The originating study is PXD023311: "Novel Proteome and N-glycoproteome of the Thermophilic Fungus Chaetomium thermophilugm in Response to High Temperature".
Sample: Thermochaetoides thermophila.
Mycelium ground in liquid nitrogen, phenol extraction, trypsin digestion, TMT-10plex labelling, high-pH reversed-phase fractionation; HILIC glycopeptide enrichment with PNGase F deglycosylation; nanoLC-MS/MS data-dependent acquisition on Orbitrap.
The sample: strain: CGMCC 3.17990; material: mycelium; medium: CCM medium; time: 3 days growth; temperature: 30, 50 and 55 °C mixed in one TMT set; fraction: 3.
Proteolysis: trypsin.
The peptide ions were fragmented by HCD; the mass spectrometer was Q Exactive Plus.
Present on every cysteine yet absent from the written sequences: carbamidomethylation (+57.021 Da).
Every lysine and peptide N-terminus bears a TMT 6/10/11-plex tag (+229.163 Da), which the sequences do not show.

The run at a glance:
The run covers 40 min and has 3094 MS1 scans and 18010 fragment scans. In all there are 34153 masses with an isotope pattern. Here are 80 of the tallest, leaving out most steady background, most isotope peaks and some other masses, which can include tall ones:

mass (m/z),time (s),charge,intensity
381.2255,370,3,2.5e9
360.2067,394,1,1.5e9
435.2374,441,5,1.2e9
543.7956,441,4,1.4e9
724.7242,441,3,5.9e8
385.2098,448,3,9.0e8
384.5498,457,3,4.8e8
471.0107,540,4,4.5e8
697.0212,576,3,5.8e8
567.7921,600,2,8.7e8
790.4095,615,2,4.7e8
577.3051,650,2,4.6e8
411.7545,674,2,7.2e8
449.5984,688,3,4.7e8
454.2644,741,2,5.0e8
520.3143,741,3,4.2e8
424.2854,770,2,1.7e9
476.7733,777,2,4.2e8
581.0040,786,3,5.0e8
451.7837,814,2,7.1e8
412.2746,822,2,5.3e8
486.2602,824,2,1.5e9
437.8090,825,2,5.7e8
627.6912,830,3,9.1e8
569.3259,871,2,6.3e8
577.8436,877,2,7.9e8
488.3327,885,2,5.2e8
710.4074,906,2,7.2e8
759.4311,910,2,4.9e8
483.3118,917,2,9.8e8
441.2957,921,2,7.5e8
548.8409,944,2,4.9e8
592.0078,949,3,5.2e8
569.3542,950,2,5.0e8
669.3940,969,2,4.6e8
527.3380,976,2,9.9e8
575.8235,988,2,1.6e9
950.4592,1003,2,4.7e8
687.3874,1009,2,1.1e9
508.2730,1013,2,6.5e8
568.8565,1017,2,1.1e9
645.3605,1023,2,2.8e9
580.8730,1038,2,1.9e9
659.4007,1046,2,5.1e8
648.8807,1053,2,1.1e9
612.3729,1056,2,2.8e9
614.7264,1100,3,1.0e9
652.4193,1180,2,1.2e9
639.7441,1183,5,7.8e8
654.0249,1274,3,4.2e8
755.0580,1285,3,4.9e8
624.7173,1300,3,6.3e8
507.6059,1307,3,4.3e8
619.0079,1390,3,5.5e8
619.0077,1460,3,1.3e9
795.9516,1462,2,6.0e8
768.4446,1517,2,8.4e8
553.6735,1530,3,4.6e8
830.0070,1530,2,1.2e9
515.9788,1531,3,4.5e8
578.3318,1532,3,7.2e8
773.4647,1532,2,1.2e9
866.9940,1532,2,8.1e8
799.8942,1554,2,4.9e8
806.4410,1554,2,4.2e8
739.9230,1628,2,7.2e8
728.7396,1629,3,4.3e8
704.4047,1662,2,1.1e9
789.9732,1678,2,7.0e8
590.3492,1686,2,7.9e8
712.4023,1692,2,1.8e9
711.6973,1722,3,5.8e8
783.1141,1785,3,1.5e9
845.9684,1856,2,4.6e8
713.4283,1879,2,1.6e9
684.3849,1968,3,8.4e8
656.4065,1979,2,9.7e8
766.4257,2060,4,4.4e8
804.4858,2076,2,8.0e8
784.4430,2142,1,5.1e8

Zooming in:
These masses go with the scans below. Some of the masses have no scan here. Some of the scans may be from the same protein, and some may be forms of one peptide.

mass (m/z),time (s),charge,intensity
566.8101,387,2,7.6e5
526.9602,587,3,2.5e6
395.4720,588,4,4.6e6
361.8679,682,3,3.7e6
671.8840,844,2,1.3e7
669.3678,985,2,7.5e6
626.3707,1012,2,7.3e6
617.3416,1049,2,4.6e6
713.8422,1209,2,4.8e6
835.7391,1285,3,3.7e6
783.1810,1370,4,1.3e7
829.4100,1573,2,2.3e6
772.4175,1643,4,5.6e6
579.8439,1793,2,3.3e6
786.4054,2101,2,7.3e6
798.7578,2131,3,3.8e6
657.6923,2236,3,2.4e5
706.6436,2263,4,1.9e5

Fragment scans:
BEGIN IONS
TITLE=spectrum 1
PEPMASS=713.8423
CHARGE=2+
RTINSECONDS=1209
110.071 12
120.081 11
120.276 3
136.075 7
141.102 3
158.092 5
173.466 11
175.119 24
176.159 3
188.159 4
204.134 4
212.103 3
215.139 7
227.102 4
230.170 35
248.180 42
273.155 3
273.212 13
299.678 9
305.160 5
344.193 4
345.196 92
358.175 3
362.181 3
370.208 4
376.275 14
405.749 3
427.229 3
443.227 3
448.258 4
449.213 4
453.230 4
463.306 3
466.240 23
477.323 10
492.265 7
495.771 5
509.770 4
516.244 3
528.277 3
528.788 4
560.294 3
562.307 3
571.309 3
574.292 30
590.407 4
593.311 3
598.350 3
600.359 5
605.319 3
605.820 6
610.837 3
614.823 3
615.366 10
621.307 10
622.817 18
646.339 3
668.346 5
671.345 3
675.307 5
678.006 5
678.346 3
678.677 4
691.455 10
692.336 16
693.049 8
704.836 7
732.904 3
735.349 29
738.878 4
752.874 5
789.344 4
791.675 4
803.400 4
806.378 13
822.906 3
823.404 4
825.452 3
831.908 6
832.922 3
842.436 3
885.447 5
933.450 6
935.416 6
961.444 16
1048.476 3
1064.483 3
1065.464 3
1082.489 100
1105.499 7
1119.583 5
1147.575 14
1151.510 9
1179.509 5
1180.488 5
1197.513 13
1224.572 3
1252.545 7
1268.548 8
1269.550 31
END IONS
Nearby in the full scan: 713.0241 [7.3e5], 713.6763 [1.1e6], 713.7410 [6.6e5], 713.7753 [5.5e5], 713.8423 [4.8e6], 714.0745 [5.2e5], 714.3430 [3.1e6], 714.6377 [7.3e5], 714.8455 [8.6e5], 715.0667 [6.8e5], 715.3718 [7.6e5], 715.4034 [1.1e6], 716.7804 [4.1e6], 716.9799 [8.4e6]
Rank 1: N(deam)FENPESGFR
Est. probability: 0.99
Fragment annotation:
175.119  y1
466.240  y4
692.336  y6
806.378  y7
935.416  y8
1082.489  y9
345.196  b1
492.265  b2
621.307  b3
735.349  b4
961.444  b6
1048.476  b7
1105.499  b8
158.092  y1-NH3
305.160  y2-NH3
362.181  y3-NH3
449.213  y4-NH3
675.307  y6-NH3
789.344  y7-NH3
1064.483  y9-H2O
1065.464  y9-NH3
593.311  a3
933.450  a6
704.836  parent-H2O^2
212.103  internal NP
227.102  internal PE
120.081  imm. F
230.170  intact tag

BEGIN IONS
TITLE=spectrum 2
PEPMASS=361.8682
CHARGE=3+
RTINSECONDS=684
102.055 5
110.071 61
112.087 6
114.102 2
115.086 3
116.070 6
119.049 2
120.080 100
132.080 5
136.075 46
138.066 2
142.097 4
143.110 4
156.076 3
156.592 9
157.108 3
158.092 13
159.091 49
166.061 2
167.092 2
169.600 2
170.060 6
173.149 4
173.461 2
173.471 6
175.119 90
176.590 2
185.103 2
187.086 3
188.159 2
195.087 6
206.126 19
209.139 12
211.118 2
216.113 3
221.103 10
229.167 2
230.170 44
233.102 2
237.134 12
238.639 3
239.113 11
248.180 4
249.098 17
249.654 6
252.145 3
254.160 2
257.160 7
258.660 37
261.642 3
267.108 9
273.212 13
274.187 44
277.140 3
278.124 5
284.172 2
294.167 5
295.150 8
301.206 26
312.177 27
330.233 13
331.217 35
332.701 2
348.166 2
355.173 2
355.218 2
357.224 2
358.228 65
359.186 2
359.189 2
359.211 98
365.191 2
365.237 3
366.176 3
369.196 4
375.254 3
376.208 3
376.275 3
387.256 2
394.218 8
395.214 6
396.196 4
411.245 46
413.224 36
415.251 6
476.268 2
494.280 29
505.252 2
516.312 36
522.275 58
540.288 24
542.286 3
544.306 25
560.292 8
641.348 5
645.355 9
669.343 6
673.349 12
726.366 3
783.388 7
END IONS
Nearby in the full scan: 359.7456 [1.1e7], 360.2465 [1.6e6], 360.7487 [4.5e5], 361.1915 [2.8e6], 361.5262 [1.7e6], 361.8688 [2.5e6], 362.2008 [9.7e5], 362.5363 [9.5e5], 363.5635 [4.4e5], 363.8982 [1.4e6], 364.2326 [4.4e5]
Rank 1: AGWEHVR
Est. probability: 0.99
Fragment annotation:
175.119  y1
274.187  y2
411.245  y3
206.126  y3^2
540.288  y4
726.366  y5
783.388  y6
301.206  b1
358.228  b2
544.306  b3
673.349  b4
157.108  y1-H2O
158.092  y1-NH3
257.160  y2-NH3
394.218  y3-NH3
522.275  y4-H2O
261.642  y4-H2O^2
355.173  y5-NH3^2
273.212  a1
330.233  a2
516.312  a3
645.355  a4
209.139  internal HV-CO
237.134  internal HV
239.113  internal EH-CO
249.098  internal EH-H2O
267.108  internal EH
348.166  internal EHV-H2O
366.176  internal EHV
102.055  imm. E
110.071  imm. H
112.087  imm. R-NH3
159.091  imm. W
230.170  intact tag

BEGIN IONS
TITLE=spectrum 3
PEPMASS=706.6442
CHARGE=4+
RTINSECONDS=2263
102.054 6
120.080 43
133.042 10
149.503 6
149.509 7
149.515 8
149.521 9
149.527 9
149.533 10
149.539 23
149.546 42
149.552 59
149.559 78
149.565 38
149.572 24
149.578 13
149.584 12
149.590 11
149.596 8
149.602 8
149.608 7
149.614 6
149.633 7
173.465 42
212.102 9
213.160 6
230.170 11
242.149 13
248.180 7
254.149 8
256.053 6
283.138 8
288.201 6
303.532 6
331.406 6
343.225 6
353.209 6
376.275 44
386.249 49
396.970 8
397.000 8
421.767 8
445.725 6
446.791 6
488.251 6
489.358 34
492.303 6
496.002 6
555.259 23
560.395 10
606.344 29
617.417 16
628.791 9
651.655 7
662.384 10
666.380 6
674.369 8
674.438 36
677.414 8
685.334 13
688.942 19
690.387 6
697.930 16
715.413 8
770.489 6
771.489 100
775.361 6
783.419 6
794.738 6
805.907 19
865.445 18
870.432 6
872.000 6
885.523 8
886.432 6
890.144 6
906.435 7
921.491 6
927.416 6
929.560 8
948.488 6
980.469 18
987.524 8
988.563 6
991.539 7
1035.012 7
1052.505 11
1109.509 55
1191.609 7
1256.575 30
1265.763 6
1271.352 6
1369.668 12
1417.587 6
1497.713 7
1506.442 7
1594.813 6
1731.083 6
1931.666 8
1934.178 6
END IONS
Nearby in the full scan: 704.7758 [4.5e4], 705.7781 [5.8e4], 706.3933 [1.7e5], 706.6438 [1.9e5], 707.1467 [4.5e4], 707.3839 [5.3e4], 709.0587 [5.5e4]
Rank 1: VYNVCDEFLQLVLASAPGGALK isolated at M+1
Est. probability: 0.99
Fragment annotation:
376.275  y1
489.358  y2
560.395  y3
617.417  y4
674.438  y5
771.489  y6
386.249  y6^2
421.767  y7^2
929.560  y8
492.303  b2
606.344  b3
865.445  b5
980.469  b6
1109.509  b7
1256.575  b8
1369.668  b9
1497.713  b10
212.102  internal PGG
242.149  internal GAL
283.138  internal APGG
102.054  imm. E
120.080  imm. F
133.042  imm. C(cam)
230.170  intact tag

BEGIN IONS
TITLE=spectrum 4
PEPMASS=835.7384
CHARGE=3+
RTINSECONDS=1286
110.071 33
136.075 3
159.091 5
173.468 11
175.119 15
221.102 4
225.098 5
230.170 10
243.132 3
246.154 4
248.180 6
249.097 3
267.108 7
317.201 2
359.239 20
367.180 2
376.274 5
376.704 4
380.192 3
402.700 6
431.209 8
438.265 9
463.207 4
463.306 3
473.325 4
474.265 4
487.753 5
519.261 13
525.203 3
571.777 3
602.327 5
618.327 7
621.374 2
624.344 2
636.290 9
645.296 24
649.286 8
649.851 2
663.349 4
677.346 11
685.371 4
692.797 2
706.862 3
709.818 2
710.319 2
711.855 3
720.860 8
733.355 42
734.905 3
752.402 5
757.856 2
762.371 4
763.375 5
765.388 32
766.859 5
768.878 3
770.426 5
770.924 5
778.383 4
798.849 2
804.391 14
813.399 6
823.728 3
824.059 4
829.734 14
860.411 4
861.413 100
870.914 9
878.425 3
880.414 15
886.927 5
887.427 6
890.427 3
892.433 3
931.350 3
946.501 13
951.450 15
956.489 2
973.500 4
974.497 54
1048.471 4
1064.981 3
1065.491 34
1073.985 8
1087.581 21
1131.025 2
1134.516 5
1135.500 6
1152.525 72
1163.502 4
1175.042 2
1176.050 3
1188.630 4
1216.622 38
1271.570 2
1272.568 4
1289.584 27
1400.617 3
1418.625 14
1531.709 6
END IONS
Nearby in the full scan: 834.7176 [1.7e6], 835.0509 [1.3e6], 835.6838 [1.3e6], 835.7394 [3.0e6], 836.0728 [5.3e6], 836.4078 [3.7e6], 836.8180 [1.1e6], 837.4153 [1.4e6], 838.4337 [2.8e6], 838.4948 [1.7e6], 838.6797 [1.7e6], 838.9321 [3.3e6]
Rank 1: SSDVDAGILEHSNADYQDLAR
Est. probability: 0.99
Fragment annotation:
175.119  y1
246.154  y2
359.239  y3
474.265  y4
602.327  y5
765.388  y6
880.414  y7
951.450  y8
1065.491  y9
1152.525  y10
1289.584  y11
645.296  y11^2
1418.625  y12
709.818  y12^2
1531.709  y13
886.927  y16^2
317.201  b1
519.261  b3
618.327  b4
733.355  b5
804.391  b6
861.413  b7
974.497  b8
1087.581  b9
1216.622  b10
677.346  b11^2
720.860  b12^2
813.399  b14^2
870.914  b15^2
1073.985  b18^2
1048.471  y9-NH3
1134.516  y10-H2O
1135.500  y10-NH3
1271.570  y11-H2O
1272.568  y11-NH3
636.290  y11-H2O^2
1400.617  y12-H2O
878.425  y16-NH3^2
956.489  b8-H2O
711.855  b12-H2O^2
768.878  b13-H2O^2
1064.981  b18-H2O^2
946.501  a8
1188.630  a10
829.734  parent-H2O^3
225.098  internal HS
243.132  internal LE
249.097  internal EH-H2O
267.108  internal EH
380.192  internal LEH
110.071  imm. H
136.075  imm. Y
230.170  intact tag
710.319  y12^2 M+1
887.427  y16^2 M+1

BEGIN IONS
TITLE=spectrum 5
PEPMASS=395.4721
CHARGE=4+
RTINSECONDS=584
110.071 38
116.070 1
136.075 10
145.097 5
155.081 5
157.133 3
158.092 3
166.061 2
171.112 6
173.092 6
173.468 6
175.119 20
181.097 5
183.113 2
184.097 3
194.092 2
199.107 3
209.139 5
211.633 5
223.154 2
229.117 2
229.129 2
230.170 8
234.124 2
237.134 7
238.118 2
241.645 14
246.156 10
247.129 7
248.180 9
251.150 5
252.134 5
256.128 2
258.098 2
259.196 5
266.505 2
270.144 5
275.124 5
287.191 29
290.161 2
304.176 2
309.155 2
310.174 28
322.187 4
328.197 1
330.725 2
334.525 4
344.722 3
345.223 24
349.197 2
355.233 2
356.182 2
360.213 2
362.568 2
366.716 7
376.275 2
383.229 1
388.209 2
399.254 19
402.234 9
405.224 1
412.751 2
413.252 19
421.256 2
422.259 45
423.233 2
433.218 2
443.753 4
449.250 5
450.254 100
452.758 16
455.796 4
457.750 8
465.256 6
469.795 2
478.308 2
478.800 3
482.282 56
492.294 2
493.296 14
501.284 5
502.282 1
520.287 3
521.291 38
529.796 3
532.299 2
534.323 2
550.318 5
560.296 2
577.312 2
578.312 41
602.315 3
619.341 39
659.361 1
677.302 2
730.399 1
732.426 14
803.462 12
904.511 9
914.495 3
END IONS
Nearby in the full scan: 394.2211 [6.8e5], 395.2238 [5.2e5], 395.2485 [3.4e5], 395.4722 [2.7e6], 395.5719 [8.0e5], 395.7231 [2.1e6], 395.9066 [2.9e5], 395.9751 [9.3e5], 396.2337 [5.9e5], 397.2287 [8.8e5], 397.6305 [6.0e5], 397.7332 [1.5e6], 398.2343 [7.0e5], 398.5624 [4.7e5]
Rank 1: GYAGPTALHHVAR
Est. probability: 0.99
Fragment annotation:
175.119  y1
246.156  y2
345.223  y3
482.282  y4
241.645  y4^2
619.341  y5
310.174  y5^2
732.426  y6
366.716  y6^2
803.462  y7
402.234  y7^2
904.511  y8
452.758  y8^2
501.284  y9^2
334.525  y9^3
529.796  y10^2
287.191  b1
450.254  b2
521.291  b3
578.312  b4
158.092  y1-NH3
229.129  y2-NH3
328.197  y3-NH3
465.256  y4-NH3
602.315  y5-NH3
443.753  y8-H2O^2
560.296  b4-H2O
259.196  a1
422.259  a2
493.296  a3
550.318  a4
145.097  internal TA-CO
155.081  internal GP
171.112  internal VA
173.092  internal TA
181.097  internal PT-H2O
199.107  internal PT
209.139  internal HV-CO
223.154  internal LH-CO
237.134  internal HV
238.118  internal GPT-H2O
247.129  internal HH-CO
251.150  internal LH
252.134  internal PTA-H2O
256.128  internal GPT
270.144  internal PTA
275.124  internal HH
322.187  internal ALH
383.229  internal PTAL
388.209  internal LHH
423.233  internal TALH
520.287  internal PTALH
110.071  imm. H
136.075  imm. Y
230.170  intact tag

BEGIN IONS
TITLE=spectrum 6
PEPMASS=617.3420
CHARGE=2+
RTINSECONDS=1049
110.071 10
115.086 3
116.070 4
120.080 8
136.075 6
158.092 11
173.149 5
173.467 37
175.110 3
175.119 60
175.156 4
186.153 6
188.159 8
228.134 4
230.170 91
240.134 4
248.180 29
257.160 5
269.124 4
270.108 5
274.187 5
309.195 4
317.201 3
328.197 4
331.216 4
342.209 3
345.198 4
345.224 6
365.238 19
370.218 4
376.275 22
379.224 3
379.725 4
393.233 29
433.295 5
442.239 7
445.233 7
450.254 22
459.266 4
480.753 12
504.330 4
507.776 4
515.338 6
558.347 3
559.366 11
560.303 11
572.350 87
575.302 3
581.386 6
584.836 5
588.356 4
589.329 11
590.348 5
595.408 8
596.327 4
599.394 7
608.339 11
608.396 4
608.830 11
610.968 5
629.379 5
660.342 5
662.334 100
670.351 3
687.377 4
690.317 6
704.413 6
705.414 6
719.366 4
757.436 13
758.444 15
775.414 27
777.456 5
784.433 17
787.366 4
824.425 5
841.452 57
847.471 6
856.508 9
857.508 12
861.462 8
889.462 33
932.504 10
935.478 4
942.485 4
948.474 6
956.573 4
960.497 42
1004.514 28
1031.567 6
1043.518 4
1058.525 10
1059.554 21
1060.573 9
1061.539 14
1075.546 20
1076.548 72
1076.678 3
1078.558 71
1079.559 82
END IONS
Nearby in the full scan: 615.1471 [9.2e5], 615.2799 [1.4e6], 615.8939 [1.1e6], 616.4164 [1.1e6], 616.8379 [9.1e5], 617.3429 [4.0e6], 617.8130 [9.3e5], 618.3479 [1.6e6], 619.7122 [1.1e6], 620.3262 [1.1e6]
Rank 1: YGPDLNAVR
Est. probability: 0.99
Fragment annotation:
175.119  y1
274.187  y2
345.224  y3
459.266  y4
572.350  y5
687.377  y6
784.433  y7
841.452  y8
393.233  b1
450.254  b2
662.334  b4
775.414  b5
889.462  b6
960.497  b7
158.092  y1-NH3
257.160  y2-NH3
328.197  y3-NH3
442.239  y4-NH3
670.351  y6-NH3
824.425  y8-NH3
942.485  b7-H2O
365.238  a1
861.462  a6
932.504  a7
608.339  parent-H2O^2
608.830  parent-NH3^2
228.134  internal LN
270.108  internal GPD
136.075  imm. Y
230.170  intact tag

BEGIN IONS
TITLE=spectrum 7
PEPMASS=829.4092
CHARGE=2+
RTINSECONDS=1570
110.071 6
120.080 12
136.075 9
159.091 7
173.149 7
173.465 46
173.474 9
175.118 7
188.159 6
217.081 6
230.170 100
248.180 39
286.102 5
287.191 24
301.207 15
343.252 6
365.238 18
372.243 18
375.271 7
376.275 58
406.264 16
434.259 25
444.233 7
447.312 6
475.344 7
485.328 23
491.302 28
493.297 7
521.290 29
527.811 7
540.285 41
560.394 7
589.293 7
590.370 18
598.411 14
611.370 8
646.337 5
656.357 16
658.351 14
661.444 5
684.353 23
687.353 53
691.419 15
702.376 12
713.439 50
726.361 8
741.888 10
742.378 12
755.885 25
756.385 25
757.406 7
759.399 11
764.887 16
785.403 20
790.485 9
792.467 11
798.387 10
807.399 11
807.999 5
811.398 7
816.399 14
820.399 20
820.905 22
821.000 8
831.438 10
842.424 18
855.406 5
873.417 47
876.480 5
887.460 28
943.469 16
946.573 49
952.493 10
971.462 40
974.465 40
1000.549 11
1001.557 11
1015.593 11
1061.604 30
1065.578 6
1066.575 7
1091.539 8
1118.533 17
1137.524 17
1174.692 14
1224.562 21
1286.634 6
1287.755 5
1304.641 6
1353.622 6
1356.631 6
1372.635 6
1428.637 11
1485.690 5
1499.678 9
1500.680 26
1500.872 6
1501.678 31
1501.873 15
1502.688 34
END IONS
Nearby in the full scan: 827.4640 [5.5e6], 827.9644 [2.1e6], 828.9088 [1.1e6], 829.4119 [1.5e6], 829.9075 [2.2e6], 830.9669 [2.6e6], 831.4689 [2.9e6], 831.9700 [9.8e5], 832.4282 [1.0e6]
Rank 1: unassigned

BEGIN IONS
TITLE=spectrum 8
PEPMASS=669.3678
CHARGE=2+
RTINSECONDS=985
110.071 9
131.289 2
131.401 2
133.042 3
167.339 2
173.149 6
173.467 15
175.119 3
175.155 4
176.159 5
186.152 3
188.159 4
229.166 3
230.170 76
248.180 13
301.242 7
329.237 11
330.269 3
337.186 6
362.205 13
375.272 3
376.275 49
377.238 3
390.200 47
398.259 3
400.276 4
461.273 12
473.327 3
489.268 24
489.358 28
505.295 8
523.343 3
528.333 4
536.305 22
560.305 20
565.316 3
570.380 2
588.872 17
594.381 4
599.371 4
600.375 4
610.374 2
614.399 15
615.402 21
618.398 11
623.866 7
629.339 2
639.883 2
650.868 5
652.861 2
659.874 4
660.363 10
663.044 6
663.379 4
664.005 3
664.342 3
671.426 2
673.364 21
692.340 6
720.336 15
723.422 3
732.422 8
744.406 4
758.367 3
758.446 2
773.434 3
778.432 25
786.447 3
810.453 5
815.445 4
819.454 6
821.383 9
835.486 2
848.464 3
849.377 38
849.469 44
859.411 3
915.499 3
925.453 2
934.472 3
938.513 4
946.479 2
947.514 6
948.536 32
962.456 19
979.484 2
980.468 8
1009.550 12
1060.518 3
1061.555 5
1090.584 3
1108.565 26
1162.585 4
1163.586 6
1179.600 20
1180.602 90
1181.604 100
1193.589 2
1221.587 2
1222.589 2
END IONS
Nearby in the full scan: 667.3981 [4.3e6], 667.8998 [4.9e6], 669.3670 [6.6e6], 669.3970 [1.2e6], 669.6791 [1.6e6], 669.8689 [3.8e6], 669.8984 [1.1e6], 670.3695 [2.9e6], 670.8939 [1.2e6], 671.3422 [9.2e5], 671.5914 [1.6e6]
Rank 1: CVACELK
Est. probability: 0.99
Fragment annotation:
376.275  y1
489.358  y2
618.398  y3
778.432  y4
849.469  y5
948.536  y6
390.200  b1
489.268  b2
560.305  b3
720.336  b4
849.377  b5
962.456  b6
362.205  a1
461.273  a2
692.340  a4
821.383  a5
934.472  a6
660.363  parent-H2O^2
133.042  imm. C(cam)
230.170  intact tag
Likely interfering peptide: FQINSQNCIHCK (3+), giving b2 505.295, y2 536.305, y3 673.364, b4 732.422, y4 786.447, b5 819.454, y5 946.479, b6 947.514, y6 1060.518, b7 1061.555, b8 1221.587

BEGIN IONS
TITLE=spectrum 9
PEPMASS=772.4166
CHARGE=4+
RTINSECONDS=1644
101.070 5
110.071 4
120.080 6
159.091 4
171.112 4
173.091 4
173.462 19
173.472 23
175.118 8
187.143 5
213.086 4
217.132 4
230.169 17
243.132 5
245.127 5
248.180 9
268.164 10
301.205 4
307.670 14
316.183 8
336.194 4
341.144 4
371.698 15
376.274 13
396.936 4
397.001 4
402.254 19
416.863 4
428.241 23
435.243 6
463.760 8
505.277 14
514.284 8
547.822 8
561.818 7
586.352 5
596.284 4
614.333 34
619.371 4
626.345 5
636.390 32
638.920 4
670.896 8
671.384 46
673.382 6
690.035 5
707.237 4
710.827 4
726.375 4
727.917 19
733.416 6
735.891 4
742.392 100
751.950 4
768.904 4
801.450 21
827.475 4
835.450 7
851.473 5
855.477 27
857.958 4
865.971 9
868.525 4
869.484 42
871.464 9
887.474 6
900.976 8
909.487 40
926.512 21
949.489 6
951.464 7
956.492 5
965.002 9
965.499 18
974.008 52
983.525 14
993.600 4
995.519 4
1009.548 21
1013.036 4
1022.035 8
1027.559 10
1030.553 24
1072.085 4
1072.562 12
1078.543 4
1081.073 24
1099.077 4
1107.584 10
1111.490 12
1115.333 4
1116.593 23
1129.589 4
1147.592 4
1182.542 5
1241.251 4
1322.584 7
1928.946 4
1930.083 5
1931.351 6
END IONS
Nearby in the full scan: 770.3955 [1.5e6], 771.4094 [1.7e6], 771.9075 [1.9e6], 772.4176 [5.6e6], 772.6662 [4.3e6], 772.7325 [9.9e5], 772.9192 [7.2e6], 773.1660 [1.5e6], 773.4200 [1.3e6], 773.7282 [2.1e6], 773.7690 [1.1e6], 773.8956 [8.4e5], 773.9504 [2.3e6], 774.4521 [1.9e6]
Rank 1: ATPDQLATLESEFNKNPTPTAQVR
Est. probability: 0.99
Fragment annotation:
175.118  y1
671.384  y6
336.194  y6^2
869.484  y8
435.243  y8^2
983.525  y9
670.896  y10^2
727.917  y11^2
801.450  y12^2
865.971  y13^2
909.487  y14^2
974.008  y15^2
1030.553  y16^2
1081.073  y17^2
1116.593  y18^2
301.205  b1
402.254  b2
614.333  b4
742.392  b5
855.477  b6
926.512  b7
1027.559  b8
851.473  y8-H2O
900.976  y14-NH3^2
965.002  y15-H2O^2
1022.035  y16-NH3^2
1072.562  y17-NH3^2
1107.584  y18-H2O^2
1009.548  b8-H2O
827.475  a6
173.091  internal AT
213.086  internal PD
243.132  internal LE
341.144  internal PDQ
586.352  internal NKN
619.371  internal FNK
733.416  internal FNKN
101.070  imm. Q
120.080  imm. F
230.169  intact tag
965.499  y15-H2O^2 M+1

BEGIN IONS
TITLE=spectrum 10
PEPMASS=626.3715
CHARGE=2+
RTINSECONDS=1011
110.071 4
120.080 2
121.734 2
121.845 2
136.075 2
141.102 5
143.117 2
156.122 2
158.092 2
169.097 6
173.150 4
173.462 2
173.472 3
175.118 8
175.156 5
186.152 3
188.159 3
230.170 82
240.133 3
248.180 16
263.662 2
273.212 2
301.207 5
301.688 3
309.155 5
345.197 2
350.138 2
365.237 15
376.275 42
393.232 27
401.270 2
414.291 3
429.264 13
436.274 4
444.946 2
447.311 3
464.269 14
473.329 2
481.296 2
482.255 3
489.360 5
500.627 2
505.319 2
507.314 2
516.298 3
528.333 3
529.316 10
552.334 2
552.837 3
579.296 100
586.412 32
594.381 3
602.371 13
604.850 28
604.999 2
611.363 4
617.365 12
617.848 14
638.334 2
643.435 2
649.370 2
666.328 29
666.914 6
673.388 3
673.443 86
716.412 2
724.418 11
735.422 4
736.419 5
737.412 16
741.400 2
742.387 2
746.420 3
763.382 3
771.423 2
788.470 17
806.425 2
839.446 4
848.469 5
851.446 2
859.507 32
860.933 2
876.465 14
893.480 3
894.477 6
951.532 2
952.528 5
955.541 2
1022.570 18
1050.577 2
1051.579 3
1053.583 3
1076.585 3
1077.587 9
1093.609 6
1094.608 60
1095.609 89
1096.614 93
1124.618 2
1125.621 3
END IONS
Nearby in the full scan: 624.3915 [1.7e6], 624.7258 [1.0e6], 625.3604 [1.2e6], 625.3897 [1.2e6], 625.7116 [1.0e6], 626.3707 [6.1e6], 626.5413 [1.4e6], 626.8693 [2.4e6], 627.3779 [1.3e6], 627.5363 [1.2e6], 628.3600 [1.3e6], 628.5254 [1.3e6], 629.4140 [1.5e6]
Rank 1: YADSPLK
Est. probability: 0.99
Fragment annotation:
376.275  y1
489.360  y2
586.412  y3
673.443  y4
788.470  y5
859.507  y6
393.232  b1
464.269  b2
579.296  b3
666.328  b4
763.382  b5
876.465  b6
365.237  a1
436.274  a2
638.334  a4
848.469  a6
617.365  parent-H2O^2
136.075  imm. Y
230.170  intact tag

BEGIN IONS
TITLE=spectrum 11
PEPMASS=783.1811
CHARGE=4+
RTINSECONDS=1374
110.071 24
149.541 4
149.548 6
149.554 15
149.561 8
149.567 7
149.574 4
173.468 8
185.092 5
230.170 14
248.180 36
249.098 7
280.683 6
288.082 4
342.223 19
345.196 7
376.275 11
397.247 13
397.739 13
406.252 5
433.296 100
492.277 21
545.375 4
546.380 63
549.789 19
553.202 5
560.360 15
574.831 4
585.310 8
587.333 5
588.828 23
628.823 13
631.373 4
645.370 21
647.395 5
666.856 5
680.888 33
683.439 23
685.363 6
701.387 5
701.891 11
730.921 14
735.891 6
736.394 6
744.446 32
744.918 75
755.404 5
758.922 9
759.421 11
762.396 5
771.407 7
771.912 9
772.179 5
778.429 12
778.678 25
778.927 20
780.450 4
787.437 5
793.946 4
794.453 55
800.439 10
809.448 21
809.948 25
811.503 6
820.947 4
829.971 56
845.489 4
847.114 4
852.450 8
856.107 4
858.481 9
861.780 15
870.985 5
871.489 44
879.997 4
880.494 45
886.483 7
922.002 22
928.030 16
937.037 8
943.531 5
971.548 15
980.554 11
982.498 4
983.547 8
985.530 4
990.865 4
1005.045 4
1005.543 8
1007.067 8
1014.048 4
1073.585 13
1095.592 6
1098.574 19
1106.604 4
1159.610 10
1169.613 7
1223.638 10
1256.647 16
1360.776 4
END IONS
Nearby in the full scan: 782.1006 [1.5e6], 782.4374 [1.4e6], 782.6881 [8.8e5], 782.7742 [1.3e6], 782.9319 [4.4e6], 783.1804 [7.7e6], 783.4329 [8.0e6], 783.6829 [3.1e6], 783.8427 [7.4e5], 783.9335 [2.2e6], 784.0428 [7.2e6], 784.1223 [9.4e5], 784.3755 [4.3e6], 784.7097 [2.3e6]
Rank 1: QEFKPEDALTPGAPSLAATPSPSK isolated at M+3
Est. probability: 0.85
Fragment annotation:
376.275  y1
560.360  y3
280.683  y3^2
647.395  y4
744.446  y5
845.489  y6
666.856  b7^2
758.922  b9^2
809.448  b10^2
886.483  b12^2
922.002  b13^2
1014.048  b15^2
800.439  b10-H2O^2
1005.045  b15-H2O^2
1005.543  b15-NH3^2
230.170  intact tag
759.421  b9^2 M+1
809.948  b10^2 M+1

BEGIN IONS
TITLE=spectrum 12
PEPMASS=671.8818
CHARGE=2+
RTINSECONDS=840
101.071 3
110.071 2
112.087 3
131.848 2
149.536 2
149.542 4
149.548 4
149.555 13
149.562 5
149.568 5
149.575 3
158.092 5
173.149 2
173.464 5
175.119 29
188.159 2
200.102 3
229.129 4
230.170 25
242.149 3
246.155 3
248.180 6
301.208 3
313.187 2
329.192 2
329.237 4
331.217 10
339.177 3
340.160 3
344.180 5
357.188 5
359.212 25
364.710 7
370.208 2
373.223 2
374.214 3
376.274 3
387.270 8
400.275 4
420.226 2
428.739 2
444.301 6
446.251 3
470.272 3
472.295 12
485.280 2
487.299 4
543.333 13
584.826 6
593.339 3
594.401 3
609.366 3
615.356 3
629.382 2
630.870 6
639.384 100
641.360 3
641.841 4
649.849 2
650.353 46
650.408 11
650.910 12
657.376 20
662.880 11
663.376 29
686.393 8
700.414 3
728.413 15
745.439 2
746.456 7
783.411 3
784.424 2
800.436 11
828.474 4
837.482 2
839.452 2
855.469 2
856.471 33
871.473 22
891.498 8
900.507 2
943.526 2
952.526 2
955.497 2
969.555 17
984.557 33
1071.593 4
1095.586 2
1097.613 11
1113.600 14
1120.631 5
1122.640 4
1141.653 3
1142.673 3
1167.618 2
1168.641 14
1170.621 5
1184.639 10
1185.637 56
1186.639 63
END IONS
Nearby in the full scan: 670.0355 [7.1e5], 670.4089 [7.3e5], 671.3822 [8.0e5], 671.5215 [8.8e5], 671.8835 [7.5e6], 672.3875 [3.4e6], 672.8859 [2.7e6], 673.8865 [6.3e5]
Rank 1: ELANAQLQAR
Est. probability: 0.99
Fragment annotation:
175.119  y1
246.155  y2
374.214  y3
487.299  y4
615.356  y5
686.393  y6
800.436  y7
871.473  y8
984.557  y9
359.212  b1
472.295  b2
543.333  b3
657.376  b4
728.413  b5
856.471  b6
969.555  b7
1097.613  b8
1168.641  b9
158.092  y1-NH3
229.129  y2-NH3
357.188  y3-NH3
470.272  y4-NH3
783.411  y7-NH3
839.452  b6-NH3
952.526  b7-NH3
331.217  a1
444.301  a2
629.382  a4
700.414  a5
828.474  a6
662.880  parent-H2O^2
663.376  parent-NH3^2
313.187  internal AQL
370.208  internal QLQ
101.071  imm. Q
112.087  imm. R-NH3
230.170  intact tag

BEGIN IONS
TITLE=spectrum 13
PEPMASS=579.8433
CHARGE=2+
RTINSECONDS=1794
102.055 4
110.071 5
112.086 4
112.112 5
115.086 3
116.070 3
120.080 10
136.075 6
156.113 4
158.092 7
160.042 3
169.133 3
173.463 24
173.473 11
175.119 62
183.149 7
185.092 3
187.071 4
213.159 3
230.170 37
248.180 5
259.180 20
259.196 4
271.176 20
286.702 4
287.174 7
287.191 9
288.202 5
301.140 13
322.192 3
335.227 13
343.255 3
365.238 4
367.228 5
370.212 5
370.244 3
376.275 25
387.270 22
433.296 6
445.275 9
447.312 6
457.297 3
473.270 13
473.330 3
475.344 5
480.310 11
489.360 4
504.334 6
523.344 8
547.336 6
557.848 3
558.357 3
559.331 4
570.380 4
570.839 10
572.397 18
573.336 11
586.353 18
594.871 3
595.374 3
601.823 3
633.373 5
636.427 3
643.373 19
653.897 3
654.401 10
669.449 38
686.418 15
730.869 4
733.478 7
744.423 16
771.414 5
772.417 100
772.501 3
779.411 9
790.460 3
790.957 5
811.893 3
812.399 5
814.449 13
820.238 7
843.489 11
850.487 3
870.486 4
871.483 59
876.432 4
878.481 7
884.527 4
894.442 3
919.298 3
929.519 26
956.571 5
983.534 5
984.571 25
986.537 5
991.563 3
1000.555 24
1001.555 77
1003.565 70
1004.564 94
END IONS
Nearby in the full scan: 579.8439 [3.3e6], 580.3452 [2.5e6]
Rank 1: GWLGEVLR
Est. probability: 0.99
Fragment annotation:
175.119  y1
288.202  y2
387.270  y3
573.336  y5
287.174  y5^2
686.418  y6
287.191  b1
473.270  b2
586.353  b3
643.373  b4
772.417  b5
871.483  b6
984.571  b7
158.092  y1-NH3
271.176  y2-NH3
370.244  y3-NH3
259.196  a1
445.275  a2
558.357  a3
744.423  a5
843.489  a6
956.571  a7
570.839  parent-H2O^2
102.055  imm. E
112.086  imm. R-NH3
230.170  intact tag
Likely interfering peptide: YSIEGVLLEQK (3+), giving y1 376.275, y2 504.334, y3 633.373, b5 779.411, b6 878.481, b7 991.563

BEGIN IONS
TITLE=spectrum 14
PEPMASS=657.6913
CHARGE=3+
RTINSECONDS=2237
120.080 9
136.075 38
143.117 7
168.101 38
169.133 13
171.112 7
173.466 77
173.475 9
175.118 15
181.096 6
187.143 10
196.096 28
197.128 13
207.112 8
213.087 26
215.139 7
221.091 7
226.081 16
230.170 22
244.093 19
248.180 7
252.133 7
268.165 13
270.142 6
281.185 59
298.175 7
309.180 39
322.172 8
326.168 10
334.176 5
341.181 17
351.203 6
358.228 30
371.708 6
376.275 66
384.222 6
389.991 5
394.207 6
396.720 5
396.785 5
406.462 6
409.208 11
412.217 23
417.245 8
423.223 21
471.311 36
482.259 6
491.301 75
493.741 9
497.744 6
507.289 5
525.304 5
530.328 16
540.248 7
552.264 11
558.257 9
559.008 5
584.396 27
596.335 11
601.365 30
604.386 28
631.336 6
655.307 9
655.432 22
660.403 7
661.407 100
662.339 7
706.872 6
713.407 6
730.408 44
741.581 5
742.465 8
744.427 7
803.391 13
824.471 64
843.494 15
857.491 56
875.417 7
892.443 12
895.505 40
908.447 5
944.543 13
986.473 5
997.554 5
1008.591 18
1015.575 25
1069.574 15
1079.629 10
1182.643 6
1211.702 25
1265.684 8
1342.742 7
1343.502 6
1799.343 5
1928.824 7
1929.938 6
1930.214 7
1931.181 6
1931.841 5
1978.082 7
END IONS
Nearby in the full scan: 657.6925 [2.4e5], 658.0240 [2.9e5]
Rank 1: no reliable match

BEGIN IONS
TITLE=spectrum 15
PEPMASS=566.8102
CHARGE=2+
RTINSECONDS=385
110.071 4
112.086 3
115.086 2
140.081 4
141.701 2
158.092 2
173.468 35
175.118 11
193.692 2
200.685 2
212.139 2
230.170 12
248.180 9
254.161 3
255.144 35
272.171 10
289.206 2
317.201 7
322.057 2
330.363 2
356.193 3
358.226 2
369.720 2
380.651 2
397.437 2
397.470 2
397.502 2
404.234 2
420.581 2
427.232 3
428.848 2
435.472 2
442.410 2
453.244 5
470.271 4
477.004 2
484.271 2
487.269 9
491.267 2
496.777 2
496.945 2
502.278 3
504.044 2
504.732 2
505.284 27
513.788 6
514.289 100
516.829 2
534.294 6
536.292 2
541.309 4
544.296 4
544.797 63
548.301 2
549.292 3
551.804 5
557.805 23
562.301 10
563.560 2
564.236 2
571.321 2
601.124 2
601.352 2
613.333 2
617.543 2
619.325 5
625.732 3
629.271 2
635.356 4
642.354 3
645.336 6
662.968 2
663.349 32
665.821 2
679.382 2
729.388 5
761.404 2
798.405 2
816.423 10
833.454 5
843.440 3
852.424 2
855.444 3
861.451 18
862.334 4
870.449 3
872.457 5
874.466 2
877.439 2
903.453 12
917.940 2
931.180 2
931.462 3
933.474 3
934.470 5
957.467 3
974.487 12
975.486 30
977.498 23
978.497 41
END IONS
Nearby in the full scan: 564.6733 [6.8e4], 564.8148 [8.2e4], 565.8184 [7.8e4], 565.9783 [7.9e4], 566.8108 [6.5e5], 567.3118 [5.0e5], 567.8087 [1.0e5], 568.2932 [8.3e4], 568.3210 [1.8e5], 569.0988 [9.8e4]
Rank 1: SSSATPTPR
Est. probability: 0.99
Fragment annotation:
175.118  y1
272.171  y2
470.271  y4
571.321  y5
642.354  y6
729.388  y7
816.423  y8
317.201  b1
404.234  b2
491.267  b3
562.301  b4
663.349  b5
861.451  b7
158.092  y1-NH3
254.161  y2-H2O
255.144  y2-NH3
356.193  y3-NH3
453.244  y4-NH3
798.405  y8-H2O
544.296  b4-H2O
645.336  b5-H2O
843.440  b7-H2O
289.206  a1
635.356  a5
833.454  a7
557.805  parent-H2O^2
112.086  imm. R-NH3
230.170  intact tag

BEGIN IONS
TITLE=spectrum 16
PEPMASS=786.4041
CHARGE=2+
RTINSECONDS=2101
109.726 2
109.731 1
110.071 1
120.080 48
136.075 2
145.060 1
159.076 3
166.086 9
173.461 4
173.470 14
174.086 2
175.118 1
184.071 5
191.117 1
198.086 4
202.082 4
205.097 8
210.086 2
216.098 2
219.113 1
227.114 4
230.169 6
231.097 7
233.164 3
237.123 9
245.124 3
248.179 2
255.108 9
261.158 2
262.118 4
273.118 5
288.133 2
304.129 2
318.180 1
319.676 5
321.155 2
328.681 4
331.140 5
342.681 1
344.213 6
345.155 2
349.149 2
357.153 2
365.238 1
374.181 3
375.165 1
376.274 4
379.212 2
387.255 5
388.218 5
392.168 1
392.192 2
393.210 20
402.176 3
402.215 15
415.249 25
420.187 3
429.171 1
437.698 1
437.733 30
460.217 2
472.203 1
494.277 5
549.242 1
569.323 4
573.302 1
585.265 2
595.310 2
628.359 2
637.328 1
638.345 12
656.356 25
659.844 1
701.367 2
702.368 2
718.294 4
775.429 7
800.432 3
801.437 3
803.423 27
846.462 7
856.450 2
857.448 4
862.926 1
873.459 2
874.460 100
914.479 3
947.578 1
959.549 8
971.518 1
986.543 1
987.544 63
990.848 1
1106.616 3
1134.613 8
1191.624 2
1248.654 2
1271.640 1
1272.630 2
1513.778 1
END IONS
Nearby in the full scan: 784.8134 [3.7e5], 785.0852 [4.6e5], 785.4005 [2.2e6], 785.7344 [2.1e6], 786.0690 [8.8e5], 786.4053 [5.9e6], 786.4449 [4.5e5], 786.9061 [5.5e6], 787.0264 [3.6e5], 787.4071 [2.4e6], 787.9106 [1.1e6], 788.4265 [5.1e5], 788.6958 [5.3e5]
Rank 1: NAPGSFALFGGSAF
Est. probability: 0.99
Fragment annotation:
166.086  y1
237.123  y2
585.265  y6
344.213  b1
415.249  b2
569.323  b4
656.356  b5
803.423  b6
874.460  b7
987.544  b8
1134.613  b9
1191.624  b10
1248.654  b11
219.113  y2-H2O
420.187  y5-H2O
638.345  b5-H2O
856.450  b7-H2O
387.255  a2
628.359  a5
775.429  a6
846.462  a7
959.549  a8
1106.616  a9
145.060  internal GS
159.076  internal SA
184.071  internal GGS-H2O
198.086  internal GSA-H2O
202.082  internal GGS
205.097  internal FG
216.098  internal GSA
233.164  internal LF-CO
261.158  internal LF
262.118  internal FGG
273.118  internal GGSA
318.180  internal LFG
349.149  internal FGGS
460.217  internal PGSFA
573.302  internal PGSFAL
120.080  imm. F
230.169  intact tag

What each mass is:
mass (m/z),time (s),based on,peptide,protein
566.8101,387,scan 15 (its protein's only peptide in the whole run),SSSATPTPR,Peptidyl-prolyl cis-trans isomerase-like 2 (G0SFH2) (rests on one peptide)
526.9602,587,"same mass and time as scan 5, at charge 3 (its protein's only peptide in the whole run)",GYAGPTALHHVAR,Large ribosomal subunit protein mL44 (G0S570) (rests on one peptide)
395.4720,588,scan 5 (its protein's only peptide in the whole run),GYAGPTALHHVAR,Large ribosomal subunit protein mL44 (G0S570) (rests on one peptide)
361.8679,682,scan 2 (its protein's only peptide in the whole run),AGWEHVR,NUP85 (rests on one peptide)
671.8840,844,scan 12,ELANAQLQAR,PIM1
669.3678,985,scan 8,CVACELK,PIM1
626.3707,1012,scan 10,YADSPLK,"Isoleucine--tRNA ligase, mitochondrial (G0SHX4)"
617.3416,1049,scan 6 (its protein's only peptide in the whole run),YGPDLNAVR,UAS domain-containing protein (G0S0Y2) (rests on one peptide)
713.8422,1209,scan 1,N(deam)FENPESGFR,Mitochondrial carrier protein (G0RYM9)
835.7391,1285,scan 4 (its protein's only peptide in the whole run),SSDVDAGILEHSNADYQDLAR,GPI ethanolamine phosphate transferase 2 (G0SHK1) (rests on one peptide)
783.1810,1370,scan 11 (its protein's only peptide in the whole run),QEFKPEDALTPGAPSLAATPSPSK isolated at M+3,Putative sequence-specific DNA binding protein (G0SHD3) (rests on one peptide)
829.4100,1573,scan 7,unlabelled,-
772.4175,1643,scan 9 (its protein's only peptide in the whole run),ATPDQLATLESEFNKNPTPTAQVR,Putative sequence-specific DNA binding protein (G0SHD3) (rests on one peptide)
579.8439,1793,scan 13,GWLGEVLR,"Isoleucine--tRNA ligase, mitochondrial (G0SHX4)"
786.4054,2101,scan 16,NAPGSFALFGGSAF,Mitochondrial carrier protein (G0RYM9)
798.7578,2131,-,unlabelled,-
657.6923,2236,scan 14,unlabelled,-
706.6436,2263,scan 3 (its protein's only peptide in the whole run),VYNVCDEFLQLVLASAPGGALK isolated at M+1,NUP85 (rests on one peptide)

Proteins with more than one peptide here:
- Scans 1 and 16: 2 peptides of Mitochondrial carrier protein (CTHT_0007260, G0RYM9, Chaetomium thermophilum). These scans cover residues 186-199 and 247-256 of its 305 residues.
- Scans 2 and 3: 2 peptides of Nucleoporin NUP85 (NUP85, G0SDQ4, Chaetomium thermophilum). These scans cover residues 469-475 and 1058-1079 of its 1169 residues.
- Scans 8 and 12: 2 peptides of Lon protease homolog, mitochondrial (PIM1, G0S8D7, Chaetomium thermophilum). These scans cover residues 452-461 and 1110-1116 of its 1143 residues.
- Scans 9 and 11: 2 peptides of Putative sequence-specific DNA binding protein (CTHT_0069620, G0SHD3, Chaetomium thermophilum). These scans cover residues 25-48 and 100-123 of its 641 residues.
- Scans 10 and 13: 2 peptides of Isoleucine--tRNA ligase, mitochondrial (CTHT_0073700, G0SHX4, Chaetomium thermophilum). These scans cover residues 265-272 and 1217-1223 of its 1375 residues.